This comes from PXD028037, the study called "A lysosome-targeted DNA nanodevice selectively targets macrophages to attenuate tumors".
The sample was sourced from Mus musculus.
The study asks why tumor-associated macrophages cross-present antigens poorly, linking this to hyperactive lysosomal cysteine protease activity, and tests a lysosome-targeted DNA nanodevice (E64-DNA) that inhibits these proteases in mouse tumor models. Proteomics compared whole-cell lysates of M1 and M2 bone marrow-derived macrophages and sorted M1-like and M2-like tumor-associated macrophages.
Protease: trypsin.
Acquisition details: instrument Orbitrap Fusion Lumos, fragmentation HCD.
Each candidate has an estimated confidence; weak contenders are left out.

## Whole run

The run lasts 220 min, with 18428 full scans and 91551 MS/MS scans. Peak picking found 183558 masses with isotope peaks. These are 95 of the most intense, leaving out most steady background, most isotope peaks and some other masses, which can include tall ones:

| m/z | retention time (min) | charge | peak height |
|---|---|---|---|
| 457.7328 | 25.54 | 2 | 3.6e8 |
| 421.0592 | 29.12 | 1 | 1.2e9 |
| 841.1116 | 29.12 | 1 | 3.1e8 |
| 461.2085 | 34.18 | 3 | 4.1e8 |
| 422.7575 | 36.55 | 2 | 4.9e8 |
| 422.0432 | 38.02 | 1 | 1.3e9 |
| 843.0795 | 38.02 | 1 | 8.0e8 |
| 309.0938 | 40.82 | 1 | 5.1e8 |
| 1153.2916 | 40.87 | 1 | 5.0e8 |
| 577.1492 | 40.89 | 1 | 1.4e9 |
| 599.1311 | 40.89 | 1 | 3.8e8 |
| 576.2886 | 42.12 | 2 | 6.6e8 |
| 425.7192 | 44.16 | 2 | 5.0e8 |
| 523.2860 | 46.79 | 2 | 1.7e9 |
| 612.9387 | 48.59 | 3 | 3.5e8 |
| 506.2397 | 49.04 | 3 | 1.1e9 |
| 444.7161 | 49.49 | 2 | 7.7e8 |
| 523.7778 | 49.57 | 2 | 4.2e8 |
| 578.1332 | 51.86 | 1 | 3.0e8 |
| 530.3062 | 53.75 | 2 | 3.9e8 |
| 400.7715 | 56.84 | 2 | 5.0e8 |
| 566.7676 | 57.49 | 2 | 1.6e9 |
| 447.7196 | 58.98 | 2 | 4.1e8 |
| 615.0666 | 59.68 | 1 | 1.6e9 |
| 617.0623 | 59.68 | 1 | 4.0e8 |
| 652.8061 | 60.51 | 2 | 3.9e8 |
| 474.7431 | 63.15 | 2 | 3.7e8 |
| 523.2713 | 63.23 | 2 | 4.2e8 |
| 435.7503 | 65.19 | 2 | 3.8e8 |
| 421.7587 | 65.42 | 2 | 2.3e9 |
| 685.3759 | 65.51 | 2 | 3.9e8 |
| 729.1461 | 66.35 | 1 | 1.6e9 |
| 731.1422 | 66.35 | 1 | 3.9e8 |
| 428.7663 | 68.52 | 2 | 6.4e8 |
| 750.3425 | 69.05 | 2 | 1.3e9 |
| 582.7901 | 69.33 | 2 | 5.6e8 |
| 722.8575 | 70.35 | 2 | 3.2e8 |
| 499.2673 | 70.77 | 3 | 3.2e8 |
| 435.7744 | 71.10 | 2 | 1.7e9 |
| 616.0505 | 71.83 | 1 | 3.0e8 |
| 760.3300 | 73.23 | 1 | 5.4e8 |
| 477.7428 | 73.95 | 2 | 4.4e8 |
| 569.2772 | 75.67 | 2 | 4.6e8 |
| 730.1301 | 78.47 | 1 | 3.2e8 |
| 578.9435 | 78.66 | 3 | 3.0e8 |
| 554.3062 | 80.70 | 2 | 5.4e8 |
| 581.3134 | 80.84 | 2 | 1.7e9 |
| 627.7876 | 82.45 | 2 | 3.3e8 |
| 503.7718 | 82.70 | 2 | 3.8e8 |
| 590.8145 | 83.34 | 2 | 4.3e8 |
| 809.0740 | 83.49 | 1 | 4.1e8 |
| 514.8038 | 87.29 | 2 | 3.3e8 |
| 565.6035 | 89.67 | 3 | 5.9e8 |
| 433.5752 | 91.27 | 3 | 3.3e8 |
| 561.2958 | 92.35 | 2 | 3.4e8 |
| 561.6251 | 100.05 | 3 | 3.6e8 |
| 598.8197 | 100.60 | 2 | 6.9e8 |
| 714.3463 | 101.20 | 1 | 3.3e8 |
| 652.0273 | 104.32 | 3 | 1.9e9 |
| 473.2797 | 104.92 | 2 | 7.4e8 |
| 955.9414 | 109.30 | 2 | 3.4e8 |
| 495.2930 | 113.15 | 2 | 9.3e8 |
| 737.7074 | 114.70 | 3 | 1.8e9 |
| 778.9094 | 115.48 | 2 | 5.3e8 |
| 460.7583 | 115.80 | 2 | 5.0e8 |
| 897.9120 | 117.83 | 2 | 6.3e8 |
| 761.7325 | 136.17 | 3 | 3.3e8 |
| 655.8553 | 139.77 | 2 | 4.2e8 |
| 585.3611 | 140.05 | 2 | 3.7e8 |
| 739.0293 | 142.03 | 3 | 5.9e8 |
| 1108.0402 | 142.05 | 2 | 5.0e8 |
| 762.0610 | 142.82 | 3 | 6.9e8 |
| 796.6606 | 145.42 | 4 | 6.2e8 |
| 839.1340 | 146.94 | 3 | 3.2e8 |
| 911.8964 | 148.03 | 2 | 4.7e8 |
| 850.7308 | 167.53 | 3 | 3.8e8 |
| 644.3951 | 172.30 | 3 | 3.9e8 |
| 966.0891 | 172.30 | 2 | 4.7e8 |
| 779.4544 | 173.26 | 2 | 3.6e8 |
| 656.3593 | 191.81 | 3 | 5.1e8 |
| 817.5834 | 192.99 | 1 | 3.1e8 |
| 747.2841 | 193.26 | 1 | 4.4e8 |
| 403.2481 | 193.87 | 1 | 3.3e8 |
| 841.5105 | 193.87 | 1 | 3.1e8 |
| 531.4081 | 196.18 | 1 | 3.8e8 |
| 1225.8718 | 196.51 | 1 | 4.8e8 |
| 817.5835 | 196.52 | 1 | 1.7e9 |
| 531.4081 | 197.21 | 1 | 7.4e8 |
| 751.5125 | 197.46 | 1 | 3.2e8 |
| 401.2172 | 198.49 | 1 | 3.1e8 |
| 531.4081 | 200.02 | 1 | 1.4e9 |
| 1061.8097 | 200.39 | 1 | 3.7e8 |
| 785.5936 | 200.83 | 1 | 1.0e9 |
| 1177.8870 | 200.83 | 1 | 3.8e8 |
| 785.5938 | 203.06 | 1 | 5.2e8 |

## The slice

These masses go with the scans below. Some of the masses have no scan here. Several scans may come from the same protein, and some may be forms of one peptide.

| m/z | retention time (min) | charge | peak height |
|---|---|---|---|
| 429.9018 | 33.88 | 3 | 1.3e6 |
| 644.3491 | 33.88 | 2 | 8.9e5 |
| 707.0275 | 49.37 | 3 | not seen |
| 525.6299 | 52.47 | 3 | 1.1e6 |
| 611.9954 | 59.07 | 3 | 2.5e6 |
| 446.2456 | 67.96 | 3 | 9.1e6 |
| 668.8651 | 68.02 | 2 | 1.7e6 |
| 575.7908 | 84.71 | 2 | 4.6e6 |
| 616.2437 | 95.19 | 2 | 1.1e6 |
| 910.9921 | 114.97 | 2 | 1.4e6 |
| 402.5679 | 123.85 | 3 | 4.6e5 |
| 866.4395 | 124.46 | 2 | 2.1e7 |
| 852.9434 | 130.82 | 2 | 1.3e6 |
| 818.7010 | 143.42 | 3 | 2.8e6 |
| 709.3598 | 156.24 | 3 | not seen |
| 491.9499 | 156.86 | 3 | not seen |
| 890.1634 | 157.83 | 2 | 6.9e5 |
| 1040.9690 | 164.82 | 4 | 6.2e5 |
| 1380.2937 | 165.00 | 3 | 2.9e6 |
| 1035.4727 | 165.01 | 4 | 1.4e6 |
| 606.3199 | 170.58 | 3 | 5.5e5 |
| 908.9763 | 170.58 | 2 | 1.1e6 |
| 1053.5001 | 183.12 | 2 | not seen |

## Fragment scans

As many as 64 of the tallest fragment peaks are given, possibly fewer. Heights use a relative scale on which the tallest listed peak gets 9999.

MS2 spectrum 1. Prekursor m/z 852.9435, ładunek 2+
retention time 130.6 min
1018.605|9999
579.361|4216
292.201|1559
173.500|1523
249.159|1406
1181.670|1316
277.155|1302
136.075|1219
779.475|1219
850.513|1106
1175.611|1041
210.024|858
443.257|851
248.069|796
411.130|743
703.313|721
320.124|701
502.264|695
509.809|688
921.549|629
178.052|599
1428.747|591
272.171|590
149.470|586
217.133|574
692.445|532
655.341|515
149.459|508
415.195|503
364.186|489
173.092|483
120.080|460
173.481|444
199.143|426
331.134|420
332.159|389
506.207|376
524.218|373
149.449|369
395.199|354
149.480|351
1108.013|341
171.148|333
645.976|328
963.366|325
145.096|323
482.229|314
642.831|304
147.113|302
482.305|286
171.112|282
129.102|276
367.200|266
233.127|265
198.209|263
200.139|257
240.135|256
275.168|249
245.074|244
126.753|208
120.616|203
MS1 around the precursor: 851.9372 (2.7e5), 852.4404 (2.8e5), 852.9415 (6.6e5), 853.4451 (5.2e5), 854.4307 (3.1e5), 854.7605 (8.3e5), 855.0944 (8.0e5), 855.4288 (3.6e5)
Matched peaks:
- y2, 272.17
- y4, 482.31
- y5, 579.36
- y6, 692.45
- y7, 779.48
- y8, 850.51
- y9, 921.55
- y10, 1018.61
- y10++, 509.81
- y11, 1181.67
- b2, 277.16
- b3, 364.19
- b4, 524.22
- b4-H2O, 506.21
- a2, 249.16
- int PAA, 240.14
- int SC[Carbamidomethyl], 248.07
- int YPA, 332.16
- int YSC[Carbamidomethyl], 411.13
- immonium Y, 136.08
Peptide call: LYSC[Carbamidomethyl]YPAASLPPLPR (99%)
Source protein: HCLS1-binding protein 3 (Hs1bp3, Q3TC93)

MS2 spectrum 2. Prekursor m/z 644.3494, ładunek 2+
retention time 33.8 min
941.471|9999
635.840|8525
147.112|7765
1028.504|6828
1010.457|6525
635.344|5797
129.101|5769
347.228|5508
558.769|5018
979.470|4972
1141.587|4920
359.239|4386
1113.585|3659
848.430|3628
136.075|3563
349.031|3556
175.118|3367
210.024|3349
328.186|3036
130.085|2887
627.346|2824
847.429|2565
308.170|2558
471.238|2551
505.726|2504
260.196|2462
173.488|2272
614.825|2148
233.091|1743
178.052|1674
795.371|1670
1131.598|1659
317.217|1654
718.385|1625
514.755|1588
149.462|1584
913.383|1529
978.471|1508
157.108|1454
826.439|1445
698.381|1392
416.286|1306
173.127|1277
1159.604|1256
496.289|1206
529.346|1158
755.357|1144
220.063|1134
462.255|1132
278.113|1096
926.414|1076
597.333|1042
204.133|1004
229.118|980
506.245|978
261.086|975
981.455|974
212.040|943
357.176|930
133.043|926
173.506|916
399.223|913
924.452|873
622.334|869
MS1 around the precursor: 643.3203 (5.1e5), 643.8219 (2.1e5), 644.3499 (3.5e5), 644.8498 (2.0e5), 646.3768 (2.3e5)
Matched peaks:
- y1, 147.11
- y2, 260.20
- y3, 347.23
- y4, 462.26
- y10, 1131.60
- b4, 496.29
- b5, 597.33
- b6, 698.38
- b7, 826.44
- b8, 941.47
- b8++, 471.24
- b9, 1028.50
- b9++, 514.76
- b10, 1141.59
- y1-H2O, 129.10
- y1-NH3, 130.09
- y10-H2O, 1113.59
- b8-NH3, 924.45
- b9-NH3++, 506.25
- precursor-H2O++, 635.34
- precursor-NH3++, 635.84
Peptide call: RPLETTQDSLK (99%)
Source protein: HCLS1-binding protein 3 (Hs1bp3, Q3TC93)
Probable second peptide in the scan: VAHMESSLGQAR, charge 2, m/z 643.32; its peaks: y1 175.12, b3 308.17, y7 718.39, y8 847.43, y9 978.47

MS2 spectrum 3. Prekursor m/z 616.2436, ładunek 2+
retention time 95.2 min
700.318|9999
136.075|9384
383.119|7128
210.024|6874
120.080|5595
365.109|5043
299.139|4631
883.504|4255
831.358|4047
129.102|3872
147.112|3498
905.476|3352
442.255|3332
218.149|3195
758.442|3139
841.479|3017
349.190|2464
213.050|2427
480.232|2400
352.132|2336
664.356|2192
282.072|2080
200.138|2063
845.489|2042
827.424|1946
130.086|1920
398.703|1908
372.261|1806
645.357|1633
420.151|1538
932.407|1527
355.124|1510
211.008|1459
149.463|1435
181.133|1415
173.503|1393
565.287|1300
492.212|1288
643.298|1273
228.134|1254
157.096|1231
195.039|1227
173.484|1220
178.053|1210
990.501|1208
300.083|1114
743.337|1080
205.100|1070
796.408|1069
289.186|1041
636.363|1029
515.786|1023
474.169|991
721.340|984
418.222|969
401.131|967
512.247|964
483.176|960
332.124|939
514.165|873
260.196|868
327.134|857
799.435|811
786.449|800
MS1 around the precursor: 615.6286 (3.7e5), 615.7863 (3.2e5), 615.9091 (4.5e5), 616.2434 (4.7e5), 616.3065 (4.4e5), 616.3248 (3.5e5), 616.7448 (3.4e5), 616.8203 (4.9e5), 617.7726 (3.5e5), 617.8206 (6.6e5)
Matched peaks:
- y1, 147.11
- y2, 218.15
- y3, 349.19
- y4, 480.23
- y5, 643.30
- y6, 700.32
- y7, 831.36
- y8, 932.41
- b2, 213.05
- b3, 300.08
- b4, 401.13
- y1-H2O, 129.10
- y1-NH3, 130.09
- y2-H2O, 200.14
- b2-H2O, 195.04
- b3-H2O, 282.07
- b4-H2O, 383.12
- b5-H2O, 514.17
- int MGY, 352.13
- int MGYM, 483.18
- immonium Y, 136.08
Peptide call: DN[Ammonia-loss]STMGYMMAK (75%); none of these (25%)
Source protein: Heat shock protein HSP 90-beta (Hsp90ab1, P11499), if the peptide is right

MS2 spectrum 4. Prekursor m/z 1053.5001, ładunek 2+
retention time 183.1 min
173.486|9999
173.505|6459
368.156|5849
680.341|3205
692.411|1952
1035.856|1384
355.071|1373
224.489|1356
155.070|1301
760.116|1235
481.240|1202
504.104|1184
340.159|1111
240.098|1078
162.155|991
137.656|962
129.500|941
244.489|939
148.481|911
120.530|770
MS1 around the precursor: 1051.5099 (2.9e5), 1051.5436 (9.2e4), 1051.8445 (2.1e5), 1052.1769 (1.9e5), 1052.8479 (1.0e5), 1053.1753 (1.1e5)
Matched peaks:
- y5, 692.41
- b2, 240.10
- b3, 368.16
- b4, 481.24
- b6, 680.34
- a3, 340.16
Peptide call: [Gln->pyro-Glu]-QQQIQAMDEMDILQYIR (90%)
Source protein: HCLS1-binding protein 3 (Hs1bp3, Q3TC93)

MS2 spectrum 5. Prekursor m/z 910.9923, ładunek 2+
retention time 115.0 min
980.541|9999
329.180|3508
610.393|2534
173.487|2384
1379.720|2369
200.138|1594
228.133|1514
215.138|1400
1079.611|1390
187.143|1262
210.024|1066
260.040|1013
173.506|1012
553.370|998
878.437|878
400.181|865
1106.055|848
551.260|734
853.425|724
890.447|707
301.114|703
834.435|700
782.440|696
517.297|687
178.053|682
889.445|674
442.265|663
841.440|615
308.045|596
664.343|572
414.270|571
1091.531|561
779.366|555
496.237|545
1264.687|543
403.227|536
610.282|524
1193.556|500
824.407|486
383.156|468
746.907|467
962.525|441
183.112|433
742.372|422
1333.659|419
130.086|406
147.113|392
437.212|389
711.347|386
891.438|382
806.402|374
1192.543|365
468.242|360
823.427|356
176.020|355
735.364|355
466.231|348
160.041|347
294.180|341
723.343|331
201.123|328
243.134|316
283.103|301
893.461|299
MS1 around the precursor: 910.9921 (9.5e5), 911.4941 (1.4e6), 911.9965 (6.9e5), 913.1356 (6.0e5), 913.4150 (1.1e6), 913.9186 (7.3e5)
Matched peaks:
- y1, 147.11
- y5, 553.37
- y6, 610.39
- y8, 782.44
- y10, 980.54
- y11, 1079.61
- y13, 1264.69
- y14, 1379.72
- y15++, 746.91
- b2, 215.14
- b3, 329.18
- b4, 442.27
- b7, 742.37
- b8, 841.44
- y1-NH3, 130.09
- y10-H2O, 962.53
- b8-H2O, 823.43
- b8-NH3, 824.41
- a2, 187.14
- a4, 414.27
- int LN-CO, 200.14
- int LN, 228.13
- int N[Deamidated]GQ, 301.11
- int NIN[Deamidated]G, 400.18
Peptide call: TLNIN[Deamidated]GQVPTGDGPPLVK (99%)
Source protein: Protein 4.1 (Epb41, P48193)

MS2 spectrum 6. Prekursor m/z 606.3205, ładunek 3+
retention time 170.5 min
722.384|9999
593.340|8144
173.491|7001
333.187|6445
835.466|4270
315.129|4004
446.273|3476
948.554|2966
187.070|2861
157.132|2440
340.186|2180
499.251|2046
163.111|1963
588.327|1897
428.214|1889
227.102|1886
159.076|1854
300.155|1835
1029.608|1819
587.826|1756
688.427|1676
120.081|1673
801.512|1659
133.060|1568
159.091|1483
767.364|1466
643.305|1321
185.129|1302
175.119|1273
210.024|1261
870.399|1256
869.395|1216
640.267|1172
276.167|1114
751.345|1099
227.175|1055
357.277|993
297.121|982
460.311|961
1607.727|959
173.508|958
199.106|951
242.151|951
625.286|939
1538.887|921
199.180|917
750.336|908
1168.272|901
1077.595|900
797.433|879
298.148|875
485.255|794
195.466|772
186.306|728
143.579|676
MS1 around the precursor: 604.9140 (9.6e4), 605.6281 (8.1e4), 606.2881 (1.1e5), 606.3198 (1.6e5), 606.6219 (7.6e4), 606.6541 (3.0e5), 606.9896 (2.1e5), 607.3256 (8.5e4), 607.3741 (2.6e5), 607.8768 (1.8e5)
Matched peaks:
- y1, 175.12
- y2, 276.17
- y3, 333.19
- y4, 446.27
- y5, 593.34
- y6, 722.38
- y7, 835.47
- y8, 948.55
- y9, 1077.60
- y10++, 587.83
- b2, 187.07
- b3, 315.13
- b4, 428.21
- b5, 499.25
- b7, 643.31
- b9, 869.40
- b3-H2O, 297.12
- b7-H2O, 625.29
- a2, 159.08
- int LA-CO, 157.13
- int LA, 185.13
- int PE-CO, 199.11
- int LL-CO, 199.18
- int PE, 227.10
- int LL, 227.18
- int QL, 242.15
- int PEL, 340.19
- immonium F, 120.08
- y10++ iso1, 588.33
- b9 iso1, 870.40
Peptide call: DAQLAGSPELLEFLGTR (99%)
Source protein: HCLS1-binding protein 3 (Hs1bp3, Q3TC93)

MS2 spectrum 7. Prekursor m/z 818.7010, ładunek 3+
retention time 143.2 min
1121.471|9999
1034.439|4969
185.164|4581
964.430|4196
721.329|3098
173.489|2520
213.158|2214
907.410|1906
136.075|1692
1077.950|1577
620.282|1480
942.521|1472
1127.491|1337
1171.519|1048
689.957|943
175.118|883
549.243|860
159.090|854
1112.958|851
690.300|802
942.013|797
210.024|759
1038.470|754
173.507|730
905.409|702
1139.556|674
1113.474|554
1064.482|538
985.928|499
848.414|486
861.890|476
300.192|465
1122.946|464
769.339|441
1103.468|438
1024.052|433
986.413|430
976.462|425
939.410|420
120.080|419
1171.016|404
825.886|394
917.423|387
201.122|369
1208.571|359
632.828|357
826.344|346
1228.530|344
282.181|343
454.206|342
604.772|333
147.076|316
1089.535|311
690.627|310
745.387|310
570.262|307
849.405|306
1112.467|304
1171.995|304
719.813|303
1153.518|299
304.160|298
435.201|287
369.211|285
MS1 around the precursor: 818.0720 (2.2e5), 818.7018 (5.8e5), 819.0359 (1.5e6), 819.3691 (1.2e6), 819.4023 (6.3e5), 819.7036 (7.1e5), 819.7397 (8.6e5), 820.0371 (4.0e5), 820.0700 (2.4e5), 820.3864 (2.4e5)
Matched peaks: none made
Peptide call: no confident match

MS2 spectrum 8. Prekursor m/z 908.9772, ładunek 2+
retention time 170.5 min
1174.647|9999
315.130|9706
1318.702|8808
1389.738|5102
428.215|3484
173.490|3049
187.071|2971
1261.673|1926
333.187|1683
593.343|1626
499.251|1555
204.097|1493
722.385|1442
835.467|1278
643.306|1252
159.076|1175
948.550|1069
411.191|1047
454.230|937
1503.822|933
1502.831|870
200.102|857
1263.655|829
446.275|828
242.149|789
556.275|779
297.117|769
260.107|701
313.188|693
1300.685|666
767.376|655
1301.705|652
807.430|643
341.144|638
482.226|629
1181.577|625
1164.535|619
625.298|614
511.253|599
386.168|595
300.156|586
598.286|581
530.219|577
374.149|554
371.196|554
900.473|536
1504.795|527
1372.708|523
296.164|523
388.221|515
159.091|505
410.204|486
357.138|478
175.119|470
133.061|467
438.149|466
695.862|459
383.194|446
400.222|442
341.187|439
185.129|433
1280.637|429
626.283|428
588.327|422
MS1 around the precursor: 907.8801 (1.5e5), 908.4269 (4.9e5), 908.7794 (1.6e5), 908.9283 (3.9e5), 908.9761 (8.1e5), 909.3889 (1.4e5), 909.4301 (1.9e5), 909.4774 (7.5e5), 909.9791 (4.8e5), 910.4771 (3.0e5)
The same neutral mass as scan 6, at another charge and at about the same time. The peaks in common include that scan's b7, y1, y3, y4, y5, y6, y7 and y8.
Matched peaks:
- y1, 175.12
- y3, 333.19
- y4, 446.28
- y5, 593.34
- y6, 722.39
- y7, 835.47
- y8, 948.55
- y10, 1174.65
- y11, 1261.67
- y12, 1318.70
- y13, 1389.74
- y14, 1502.83
- b2, 187.07
- b3, 315.13
- b4, 428.22
- b5, 499.25
- b6, 556.28
- b7, 643.31
- y12-H2O, 1300.69
- y13-NH3, 1372.71
- y15-NH3++, 807.43
- b3-H2O, 297.12
- b4-H2O, 410.20
- b4-NH3, 411.19
- b5-NH3, 482.23
- b7-H2O, 625.30
- b7-NH3, 626.28
- a2, 159.08
- a4, 400.22
- int LA, 185.13
- int AQ, 200.10
- int QL, 242.15
- int AQL, 313.19
- y14 iso1, 1503.82
Peptide call: DAQLAGSPELLEFLGTR (99%)
Source protein: HCLS1-binding protein 3 (Hs1bp3, Q3TC93)

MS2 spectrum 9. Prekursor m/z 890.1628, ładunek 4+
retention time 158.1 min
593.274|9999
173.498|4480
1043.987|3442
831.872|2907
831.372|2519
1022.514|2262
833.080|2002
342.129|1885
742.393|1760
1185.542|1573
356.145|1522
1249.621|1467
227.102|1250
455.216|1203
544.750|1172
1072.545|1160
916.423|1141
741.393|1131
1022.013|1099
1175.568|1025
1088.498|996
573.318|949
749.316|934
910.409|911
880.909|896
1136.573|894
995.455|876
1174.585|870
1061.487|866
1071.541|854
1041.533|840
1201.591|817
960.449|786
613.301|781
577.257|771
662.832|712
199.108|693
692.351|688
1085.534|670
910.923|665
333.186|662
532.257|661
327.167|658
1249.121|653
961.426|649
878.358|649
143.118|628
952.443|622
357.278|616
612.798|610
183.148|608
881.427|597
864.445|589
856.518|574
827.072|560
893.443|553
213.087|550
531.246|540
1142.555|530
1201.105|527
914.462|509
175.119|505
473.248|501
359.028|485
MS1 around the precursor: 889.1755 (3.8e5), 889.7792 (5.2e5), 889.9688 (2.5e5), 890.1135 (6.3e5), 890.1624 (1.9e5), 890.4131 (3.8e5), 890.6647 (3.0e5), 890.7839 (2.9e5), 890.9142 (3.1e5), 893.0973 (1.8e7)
Matched peaks:
- y1, 175.12
- y3, 333.19
- y5, 577.26
- y7, 749.32
- y8, 878.36
- y10, 1088.50
- y10++, 544.75
- y11, 1185.54
- y11++, 593.27
- y15++, 831.37
- y16++, 880.91
- y17++, 916.42
- y19++, 995.46
- y20++, 1043.99
- b11, 1142.56
- a2, 143.12
- int PSAA, 327.17
- int EEP, 356.15
- y15++ iso1, 831.87
Peptide call: LGLGIDEDEVTAEEPSAAVPDEIPPLEGDEDASR plus a sodium ion in place of a proton (+21.982 Da), site not determined (40%); none of these (60%)
Source protein: Heat shock protein HSP 90-beta (Hsp90ab1, P11499), if the peptide is right

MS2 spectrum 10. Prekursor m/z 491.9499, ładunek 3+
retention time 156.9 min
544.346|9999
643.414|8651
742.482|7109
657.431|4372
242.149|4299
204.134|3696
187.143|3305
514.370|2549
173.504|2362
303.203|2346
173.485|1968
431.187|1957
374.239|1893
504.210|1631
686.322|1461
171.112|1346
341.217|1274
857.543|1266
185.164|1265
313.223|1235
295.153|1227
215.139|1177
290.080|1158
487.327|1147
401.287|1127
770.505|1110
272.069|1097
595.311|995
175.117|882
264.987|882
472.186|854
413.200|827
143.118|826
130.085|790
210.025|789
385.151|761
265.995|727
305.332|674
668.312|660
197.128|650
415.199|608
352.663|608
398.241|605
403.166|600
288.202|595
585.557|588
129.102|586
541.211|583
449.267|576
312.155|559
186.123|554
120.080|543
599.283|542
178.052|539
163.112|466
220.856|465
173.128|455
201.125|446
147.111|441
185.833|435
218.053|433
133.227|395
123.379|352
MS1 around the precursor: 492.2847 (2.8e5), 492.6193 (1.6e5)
Matched peaks:
- y1, 147.11
- y2, 204.13
- y3, 303.20
- y4, 374.24
- y5, 487.33
- y6, 544.35
- y7, 657.43
- y8, 770.51
- y9, 857.54
- b2, 215.14
- b4, 504.21
- y1-H2O, 129.10
- y1-NH3, 130.09
- y2-H2O, 186.12
- b2-H2O, 197.13
- b5-H2O, 599.28
- b6-H2O, 686.32
- a2, 187.14
- int IEC[Carbamidomethyl]-H2O, 385.15
- int IEC[Carbamidomethyl], 403.17
Peptide call: TIEC[Carbamidomethyl]ISLIGLAVGK (99%)
Source protein: Importin-5 (Ipo5, Q8BKC5)
Probable second peptide in the scan: AGLVELLLR, charge 2, m/z 492.32; its peaks: y1 175.12, b3 242.15, y2 288.20, b4 341.22, y3 401.29, y4 514.37, y5 643.41, y6 742.48

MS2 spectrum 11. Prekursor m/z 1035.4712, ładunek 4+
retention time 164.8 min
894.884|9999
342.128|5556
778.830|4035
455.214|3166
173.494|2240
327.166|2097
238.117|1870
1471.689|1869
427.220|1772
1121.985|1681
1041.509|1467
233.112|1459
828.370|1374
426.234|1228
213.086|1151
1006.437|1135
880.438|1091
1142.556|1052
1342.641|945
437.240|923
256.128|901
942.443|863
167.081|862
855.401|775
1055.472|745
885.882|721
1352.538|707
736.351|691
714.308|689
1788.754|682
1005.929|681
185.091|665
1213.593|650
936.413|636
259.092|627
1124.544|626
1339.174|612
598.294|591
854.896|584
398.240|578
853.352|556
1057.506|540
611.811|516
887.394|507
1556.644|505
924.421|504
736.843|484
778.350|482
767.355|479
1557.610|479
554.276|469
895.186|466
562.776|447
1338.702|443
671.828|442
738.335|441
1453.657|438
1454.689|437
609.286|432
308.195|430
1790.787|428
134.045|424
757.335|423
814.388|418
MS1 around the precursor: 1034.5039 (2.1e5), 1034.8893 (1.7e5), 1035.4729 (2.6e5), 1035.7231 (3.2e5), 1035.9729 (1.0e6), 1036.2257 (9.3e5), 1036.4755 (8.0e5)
Matched peaks:
- y1, 134.05
- y2, 233.11
- y6, 778.35
- y8, 936.41
- y12, 1352.54
- y16, 1788.75
- y16++, 894.88
- y20++, 1121.99
- b9, 942.44
- b10, 1041.51
- b11, 1142.56
- b12, 1213.59
- b13, 1342.64
- b14, 1471.69
- y16-H2O++, 885.88
- b9-H2O, 924.42
- b11-H2O, 1124.54
- b14-H2O, 1453.66
- int PSA-H2O, 238.12
- int PSA, 256.13
- int IPP, 308.20
- int PSAA, 327.17
- int PDE, 342.13
- int PSAAV, 426.23
- int EIPP, 437.24
- int PDEI, 455.21
- int PPLEGD, 609.29
Peptide call: LGLGIDEDEVTAEEPSAAVPDEIPPLEGDEDASRMEEVD (90%)
Source protein: Heat shock protein HSP 90-beta (Hsp90ab1, P11499)

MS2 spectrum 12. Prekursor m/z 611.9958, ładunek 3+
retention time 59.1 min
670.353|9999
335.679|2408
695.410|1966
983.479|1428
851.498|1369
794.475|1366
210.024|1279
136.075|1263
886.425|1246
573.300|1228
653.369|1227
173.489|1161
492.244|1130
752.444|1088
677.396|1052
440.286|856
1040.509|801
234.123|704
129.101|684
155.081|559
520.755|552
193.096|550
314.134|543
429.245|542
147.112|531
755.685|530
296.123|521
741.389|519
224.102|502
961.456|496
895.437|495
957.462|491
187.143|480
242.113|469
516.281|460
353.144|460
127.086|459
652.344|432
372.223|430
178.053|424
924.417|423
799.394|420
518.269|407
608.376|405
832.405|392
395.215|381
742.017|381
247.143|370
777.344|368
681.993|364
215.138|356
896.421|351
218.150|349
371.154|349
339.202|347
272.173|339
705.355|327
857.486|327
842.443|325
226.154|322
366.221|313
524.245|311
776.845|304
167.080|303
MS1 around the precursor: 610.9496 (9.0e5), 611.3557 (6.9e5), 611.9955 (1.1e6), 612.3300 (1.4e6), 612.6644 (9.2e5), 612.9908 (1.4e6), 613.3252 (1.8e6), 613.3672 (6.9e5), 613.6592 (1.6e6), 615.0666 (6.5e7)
Matched peaks:
- y1, 147.11
- y3, 372.22
- y4, 429.25
- y5, 516.28
- y6, 573.30
- y7, 670.35
- y7++, 335.68
- y8, 799.39
- y9, 886.43
- y10, 983.48
- y10++, 492.24
- y11, 1040.51
- y11++, 520.76
- b2, 226.15
- b4, 440.29
- b6, 608.38
- b7, 695.41
- b8, 794.48
- b9, 851.50
- y1-H2O, 129.10
- y7-H2O, 652.34
- b7-H2O, 677.40
- b7-H2O++, 339.20
- int GP-CO, 127.09
- int GP, 155.08
- int TL-CO, 187.14
- int TL, 215.14
- int GPS-H2O, 224.10
- int GPS, 242.11
- int PSE-H2O, 296.12
- int PSE, 314.13
- int GPSE, 371.15
- int PGSGPQ, 524.25
Peptide call: KPTLPASVGPSEPGSGPQK (99%)
Source protein: HCLS1-binding protein 3 (Hs1bp3, Q3TC93)
Probable second peptide in the scan: QRPASLVQDTAPAETPR, charge 3, m/z 612.99; its peaks: y2 272.17, b6 653.37, y7 741.39, b7 752.44, y9 957.46

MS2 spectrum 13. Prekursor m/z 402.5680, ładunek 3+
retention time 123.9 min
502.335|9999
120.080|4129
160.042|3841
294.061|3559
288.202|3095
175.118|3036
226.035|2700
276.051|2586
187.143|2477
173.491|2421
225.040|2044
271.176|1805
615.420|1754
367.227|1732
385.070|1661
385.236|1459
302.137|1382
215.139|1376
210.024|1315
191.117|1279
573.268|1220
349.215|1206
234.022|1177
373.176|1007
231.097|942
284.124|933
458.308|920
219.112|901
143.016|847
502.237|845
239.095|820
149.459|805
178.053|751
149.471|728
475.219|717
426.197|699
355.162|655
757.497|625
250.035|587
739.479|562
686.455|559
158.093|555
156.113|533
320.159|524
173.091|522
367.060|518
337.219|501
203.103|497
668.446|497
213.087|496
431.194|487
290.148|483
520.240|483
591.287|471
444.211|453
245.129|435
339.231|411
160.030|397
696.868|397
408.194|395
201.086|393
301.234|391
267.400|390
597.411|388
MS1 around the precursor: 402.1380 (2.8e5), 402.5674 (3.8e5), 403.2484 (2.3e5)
Matched peaks:
- y1, 175.12
- y2, 288.20
- y4, 502.34
- y5, 615.42
- y6, 686.46
- y7, 757.50
- b2, 219.11
- b3, 320.16
- b5, 520.24
- b6, 591.29
- y1-NH3, 158.09
- y2-NH3, 271.18
- y5-H2O, 597.41
- y6-H2O, 668.45
- y7-H2O, 739.48
- b4-H2O, 431.19
- b5-H2O, 502.24
- b6-H2O, 573.27
- a2, 191.12
- int AT, 173.09
- int IT-CO, 187.14
- int EA, 201.09
- int TE-CO, 203.10
- int TE-H2O, 213.09
- int IT, 215.14
- int TE, 231.10
- immonium F, 120.08
Peptide call: FATEAAITILR (99%)
Source protein: T-complex protein 1 subunit alpha (Tcp1, P11983)

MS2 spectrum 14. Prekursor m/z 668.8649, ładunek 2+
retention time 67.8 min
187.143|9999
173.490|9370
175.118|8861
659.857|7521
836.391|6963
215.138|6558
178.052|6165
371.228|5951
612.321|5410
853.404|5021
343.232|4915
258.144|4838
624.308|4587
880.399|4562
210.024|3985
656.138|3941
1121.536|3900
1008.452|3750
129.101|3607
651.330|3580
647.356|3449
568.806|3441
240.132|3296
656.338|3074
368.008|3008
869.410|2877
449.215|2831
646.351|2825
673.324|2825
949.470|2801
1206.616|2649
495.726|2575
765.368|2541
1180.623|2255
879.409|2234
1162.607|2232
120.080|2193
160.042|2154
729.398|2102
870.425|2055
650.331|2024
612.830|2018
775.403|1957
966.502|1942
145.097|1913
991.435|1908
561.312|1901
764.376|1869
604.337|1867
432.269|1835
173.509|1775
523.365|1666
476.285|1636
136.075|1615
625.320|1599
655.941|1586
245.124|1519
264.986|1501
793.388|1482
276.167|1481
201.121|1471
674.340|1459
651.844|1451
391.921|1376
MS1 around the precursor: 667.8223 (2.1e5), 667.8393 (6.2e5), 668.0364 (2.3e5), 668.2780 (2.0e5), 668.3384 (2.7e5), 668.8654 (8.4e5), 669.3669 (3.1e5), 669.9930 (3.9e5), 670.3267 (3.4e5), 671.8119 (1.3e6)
Matched peaks:
- y1, 175.12
- y8, 966.50
- y10, 1180.62
- b3, 258.14
- b4, 371.23
- b7, 765.37
- b8, 836.39
- b9, 949.47
- b11, 1162.61
- b3-H2O, 240.13
- a2, 129.10
- a4, 343.23
- precursor-H2O++, 659.86
- immonium F, 120.08
Peptide call: VGTLSFC[Carbamidomethyl]ALGRR (90%)
Source protein: Uncharacterized protein (Rnasel, Q8BIY0)

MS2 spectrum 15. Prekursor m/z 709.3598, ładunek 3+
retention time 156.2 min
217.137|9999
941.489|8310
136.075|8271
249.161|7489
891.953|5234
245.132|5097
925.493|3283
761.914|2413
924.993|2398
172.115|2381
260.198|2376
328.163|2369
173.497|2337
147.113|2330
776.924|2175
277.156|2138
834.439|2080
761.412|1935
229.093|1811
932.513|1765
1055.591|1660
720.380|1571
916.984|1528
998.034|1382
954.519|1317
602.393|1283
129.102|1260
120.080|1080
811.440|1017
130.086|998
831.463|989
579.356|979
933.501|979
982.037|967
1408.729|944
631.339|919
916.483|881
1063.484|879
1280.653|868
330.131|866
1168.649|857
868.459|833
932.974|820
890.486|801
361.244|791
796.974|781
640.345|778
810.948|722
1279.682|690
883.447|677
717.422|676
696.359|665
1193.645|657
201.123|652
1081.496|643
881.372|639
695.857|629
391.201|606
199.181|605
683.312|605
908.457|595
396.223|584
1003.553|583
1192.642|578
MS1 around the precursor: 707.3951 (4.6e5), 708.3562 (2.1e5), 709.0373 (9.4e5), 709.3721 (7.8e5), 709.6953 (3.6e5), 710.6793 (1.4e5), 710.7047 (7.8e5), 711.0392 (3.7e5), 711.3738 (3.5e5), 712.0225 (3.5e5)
Matched peaks:
- y1, 147.11
- y2, 260.20
- y6, 602.39
- y7, 717.42
- y8, 831.46
- y9, 932.51
- y14++, 720.38
- y15++, 776.92
- y16++, 834.44
- y17++, 891.95
- y18++, 941.49
- y19++, 998.03
- b2, 245.13
- b8, 881.37
- b10, 1081.50
- y1-H2O, 129.10
- y1-NH3, 130.09
- y17-NH3++, 883.45
- y18-NH3++, 932.97
- b10-H2O, 1063.48
- a2, 217.14
- int VDD, 330.13
Peptide call: MLVDDIGDVTITNDGATILK + a sodium ion in place of a proton (+21.982 Da) (site open) (90%)
Source protein: T-complex protein 1 subunit alpha (Tcp1, P11983)

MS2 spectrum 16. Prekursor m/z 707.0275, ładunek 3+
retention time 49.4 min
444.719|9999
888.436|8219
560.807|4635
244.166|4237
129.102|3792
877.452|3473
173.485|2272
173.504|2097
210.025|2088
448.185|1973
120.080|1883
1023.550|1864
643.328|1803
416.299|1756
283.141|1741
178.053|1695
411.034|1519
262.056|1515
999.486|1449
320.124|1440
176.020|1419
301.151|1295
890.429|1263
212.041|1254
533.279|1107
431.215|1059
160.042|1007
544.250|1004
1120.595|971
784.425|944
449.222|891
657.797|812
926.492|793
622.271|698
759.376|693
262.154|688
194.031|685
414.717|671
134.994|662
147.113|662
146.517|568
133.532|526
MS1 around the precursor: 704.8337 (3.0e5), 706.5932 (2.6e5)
Matched peaks:
- y1, 147.11
- y2, 244.17
- y8, 784.43
- y10, 926.49
- y11, 1023.55
- y12, 1120.60
- y12++, 560.81
- b5++, 301.15
- b9, 999.49
- y1-H2O, 129.10
Peptide call: NQTKEPETAPPAAGPVATDPK (90%)
Source protein: UPF0235 protein C15orf40 homolog (Q9CRC3)

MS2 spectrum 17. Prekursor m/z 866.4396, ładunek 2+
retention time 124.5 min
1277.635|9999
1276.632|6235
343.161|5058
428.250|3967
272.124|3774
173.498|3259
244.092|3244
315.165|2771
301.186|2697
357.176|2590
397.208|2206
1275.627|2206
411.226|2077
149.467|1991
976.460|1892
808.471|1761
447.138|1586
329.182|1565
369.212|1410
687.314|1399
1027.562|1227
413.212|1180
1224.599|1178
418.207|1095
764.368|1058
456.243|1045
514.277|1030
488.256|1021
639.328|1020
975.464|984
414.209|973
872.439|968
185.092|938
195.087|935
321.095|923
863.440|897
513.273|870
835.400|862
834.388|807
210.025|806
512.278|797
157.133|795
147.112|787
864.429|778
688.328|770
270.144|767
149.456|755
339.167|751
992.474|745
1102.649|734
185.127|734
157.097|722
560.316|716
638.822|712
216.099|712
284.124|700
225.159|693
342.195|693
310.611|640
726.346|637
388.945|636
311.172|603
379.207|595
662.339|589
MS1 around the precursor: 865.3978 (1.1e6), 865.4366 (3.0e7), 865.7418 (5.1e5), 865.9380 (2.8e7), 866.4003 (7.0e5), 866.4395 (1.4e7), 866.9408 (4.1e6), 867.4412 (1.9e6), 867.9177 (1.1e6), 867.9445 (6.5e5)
Matched peaks: none made
Peptide call: unidentified

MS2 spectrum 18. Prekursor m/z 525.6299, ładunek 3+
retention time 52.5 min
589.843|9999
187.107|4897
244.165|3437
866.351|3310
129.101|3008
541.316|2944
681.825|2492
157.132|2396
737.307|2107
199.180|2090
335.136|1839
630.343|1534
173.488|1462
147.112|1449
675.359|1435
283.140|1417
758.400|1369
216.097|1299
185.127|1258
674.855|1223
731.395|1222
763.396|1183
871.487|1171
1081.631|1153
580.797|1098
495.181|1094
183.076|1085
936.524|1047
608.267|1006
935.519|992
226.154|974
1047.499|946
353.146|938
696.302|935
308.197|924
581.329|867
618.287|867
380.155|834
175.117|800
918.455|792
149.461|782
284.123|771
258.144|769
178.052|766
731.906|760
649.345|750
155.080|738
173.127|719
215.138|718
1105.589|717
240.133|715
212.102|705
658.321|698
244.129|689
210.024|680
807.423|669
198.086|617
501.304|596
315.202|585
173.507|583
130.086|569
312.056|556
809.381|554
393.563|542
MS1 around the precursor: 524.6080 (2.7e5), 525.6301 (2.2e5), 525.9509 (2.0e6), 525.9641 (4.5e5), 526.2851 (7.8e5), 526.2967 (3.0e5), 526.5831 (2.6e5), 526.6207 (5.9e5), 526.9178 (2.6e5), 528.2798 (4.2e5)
Matched peaks:
- y1, 147.11
- y6, 649.35
- y7, 763.40
- y10, 1105.59
- y12++, 674.86
- y13++, 731.40
- y1-H2O, 129.10
- y1-NH3, 130.09
- y2-NH3, 258.14
- a2, 199.18
- y12++ iso1, 675.36
Peptide call: IIDKTQLNSSSLQK (90%)
Source protein: Serine/threonine-protein kinase MARK2 (Mark2, Q05512)

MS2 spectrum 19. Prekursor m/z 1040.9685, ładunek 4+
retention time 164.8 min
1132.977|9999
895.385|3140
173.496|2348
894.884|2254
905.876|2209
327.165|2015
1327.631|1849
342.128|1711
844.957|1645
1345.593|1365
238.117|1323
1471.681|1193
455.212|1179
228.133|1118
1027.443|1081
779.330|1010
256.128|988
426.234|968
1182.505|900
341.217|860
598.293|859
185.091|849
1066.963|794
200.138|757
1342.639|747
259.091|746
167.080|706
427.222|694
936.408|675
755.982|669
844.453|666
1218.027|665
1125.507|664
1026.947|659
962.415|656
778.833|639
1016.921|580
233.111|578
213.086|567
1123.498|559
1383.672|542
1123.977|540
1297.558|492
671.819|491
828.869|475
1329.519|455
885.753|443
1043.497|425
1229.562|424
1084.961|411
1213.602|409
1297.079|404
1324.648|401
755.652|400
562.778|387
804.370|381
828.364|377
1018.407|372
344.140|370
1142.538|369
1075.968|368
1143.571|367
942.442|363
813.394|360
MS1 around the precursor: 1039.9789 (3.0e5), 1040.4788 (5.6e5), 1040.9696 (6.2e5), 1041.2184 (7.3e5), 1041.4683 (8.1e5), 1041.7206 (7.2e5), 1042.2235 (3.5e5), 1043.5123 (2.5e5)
Matched peaks:
- y2, 233.11
- y8, 936.41
- y16++, 905.88
- y17++, 962.42
- y18++, 1026.95
- y20++, 1132.98
- y21++, 1182.51
- y22++, 1218.03
- y24++, 1297.08
- y25++, 1345.59
- b4, 341.22
- b8, 813.39
- b9, 942.44
- b12, 1213.60
- b13, 1342.64
- b14, 1471.68
- y3-H2O, 344.14
- y18-NH3++, 1018.41
- y20-H2O++, 1123.98
- int GLG, 228.13
- int PSA-H2O, 238.12
- int PSA, 256.13
- int PSAA, 327.17
- int PDE, 342.13
- int PSAAV, 426.23
- int PDEI, 455.21
- y18++ iso1, 1027.44
Peptide call: LGLGIDEDEVTAEEPSAAVPDEIPPLEGDEDASRMEEVD + a sodium ion in place of a proton (+21.982 Da) (site open) (40%); none of these (60%)
Source protein: Heat shock protein HSP 90-beta (Hsp90ab1, P11499), if the peptide is right

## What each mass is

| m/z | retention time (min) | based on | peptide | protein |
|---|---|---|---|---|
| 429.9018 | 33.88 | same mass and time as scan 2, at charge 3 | RPLETTQDSLK | Hs1bp3 |
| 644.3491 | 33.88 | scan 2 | RPLETTQDSLK | Hs1bp3 |
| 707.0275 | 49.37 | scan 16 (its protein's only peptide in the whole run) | NQTKEPETAPPAAGPVATDPK | UPF0235 protein C15orf40 homolog (Q9CRC3) (rests on one peptide) |
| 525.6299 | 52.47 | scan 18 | IIDKTQLNSSSLQK | Mark2 |
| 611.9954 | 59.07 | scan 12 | KPTLPASVGPSEPGSGPQK | Hs1bp3 |
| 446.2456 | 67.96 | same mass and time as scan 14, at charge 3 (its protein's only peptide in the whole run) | VGTLSFC[Carbamidomethyl]ALGRR | Rnasel (rests on one peptide) |
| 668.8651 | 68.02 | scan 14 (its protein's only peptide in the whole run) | VGTLSFC[Carbamidomethyl]ALGRR | Rnasel (rests on one peptide) |
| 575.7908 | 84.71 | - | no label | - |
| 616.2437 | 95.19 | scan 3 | DN[Ammonia-loss]STMGYMMAK (uncertain) | Hsp90ab1, if the peptide is right |
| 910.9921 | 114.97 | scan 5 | TLNIN[Deamidated]GQVPTGDGPPLVK | Epb41 |
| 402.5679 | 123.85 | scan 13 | FATEAAITILR | Tcp1 |
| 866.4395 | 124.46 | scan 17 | no label | - |
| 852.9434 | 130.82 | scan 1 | LYSC[Carbamidomethyl]YPAASLPPLPR | Hs1bp3 |
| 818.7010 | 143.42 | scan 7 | no label | - |
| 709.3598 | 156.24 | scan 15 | MLVDDIGDVTITNDGATILK and a sodium ion in place of a proton (+21.982 Da), position not fixed by the fragments | Tcp1 |
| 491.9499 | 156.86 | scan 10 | TIEC[Carbamidomethyl]ISLIGLAVGK | Ipo5 |
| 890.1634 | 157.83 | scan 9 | LGLGIDEDEVTAEEPSAAVPDEIPPLEGDEDASR, carrying a sodium ion in place of a proton (+21.982 Da) at an undetermined site (only a guess) | Hsp90ab1, if the peptide is right |
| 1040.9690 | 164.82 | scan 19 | LGLGIDEDEVTAEEPSAAVPDEIPPLEGDEDASRMEEVD plus a sodium ion in place of a proton (+21.982 Da), site not determined (only a guess) | Hsp90ab1, if the peptide is right |
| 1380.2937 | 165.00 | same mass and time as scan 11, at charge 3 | LGLGIDEDEVTAEEPSAAVPDEIPPLEGDEDASRMEEVD | Hsp90ab1 |
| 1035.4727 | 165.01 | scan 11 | LGLGIDEDEVTAEEPSAAVPDEIPPLEGDEDASRMEEVD | Hsp90ab1 |
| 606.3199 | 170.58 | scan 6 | DAQLAGSPELLEFLGTR | Hs1bp3 |
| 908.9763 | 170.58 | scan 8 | DAQLAGSPELLEFLGTR | Hs1bp3 |
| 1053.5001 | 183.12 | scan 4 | [Gln->pyro-Glu]-QQQIQAMDEMDILQYIR | Hs1bp3 |

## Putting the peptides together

- Scans 1, 2, 4, 6, 8 and 12: 5 peptides of HCLS1-binding protein 3 (Hs1bp3, Q3TC93). These scans cover residues 81-95, 122-138, 258-268 and 347-382 of its 395 residues.
- Scans 13 and 15: 2 peptides of T-complex protein 1 subunit alpha (Tcp1, P11983). These scans cover residues 44-63 and 516-526 of its 556 residues.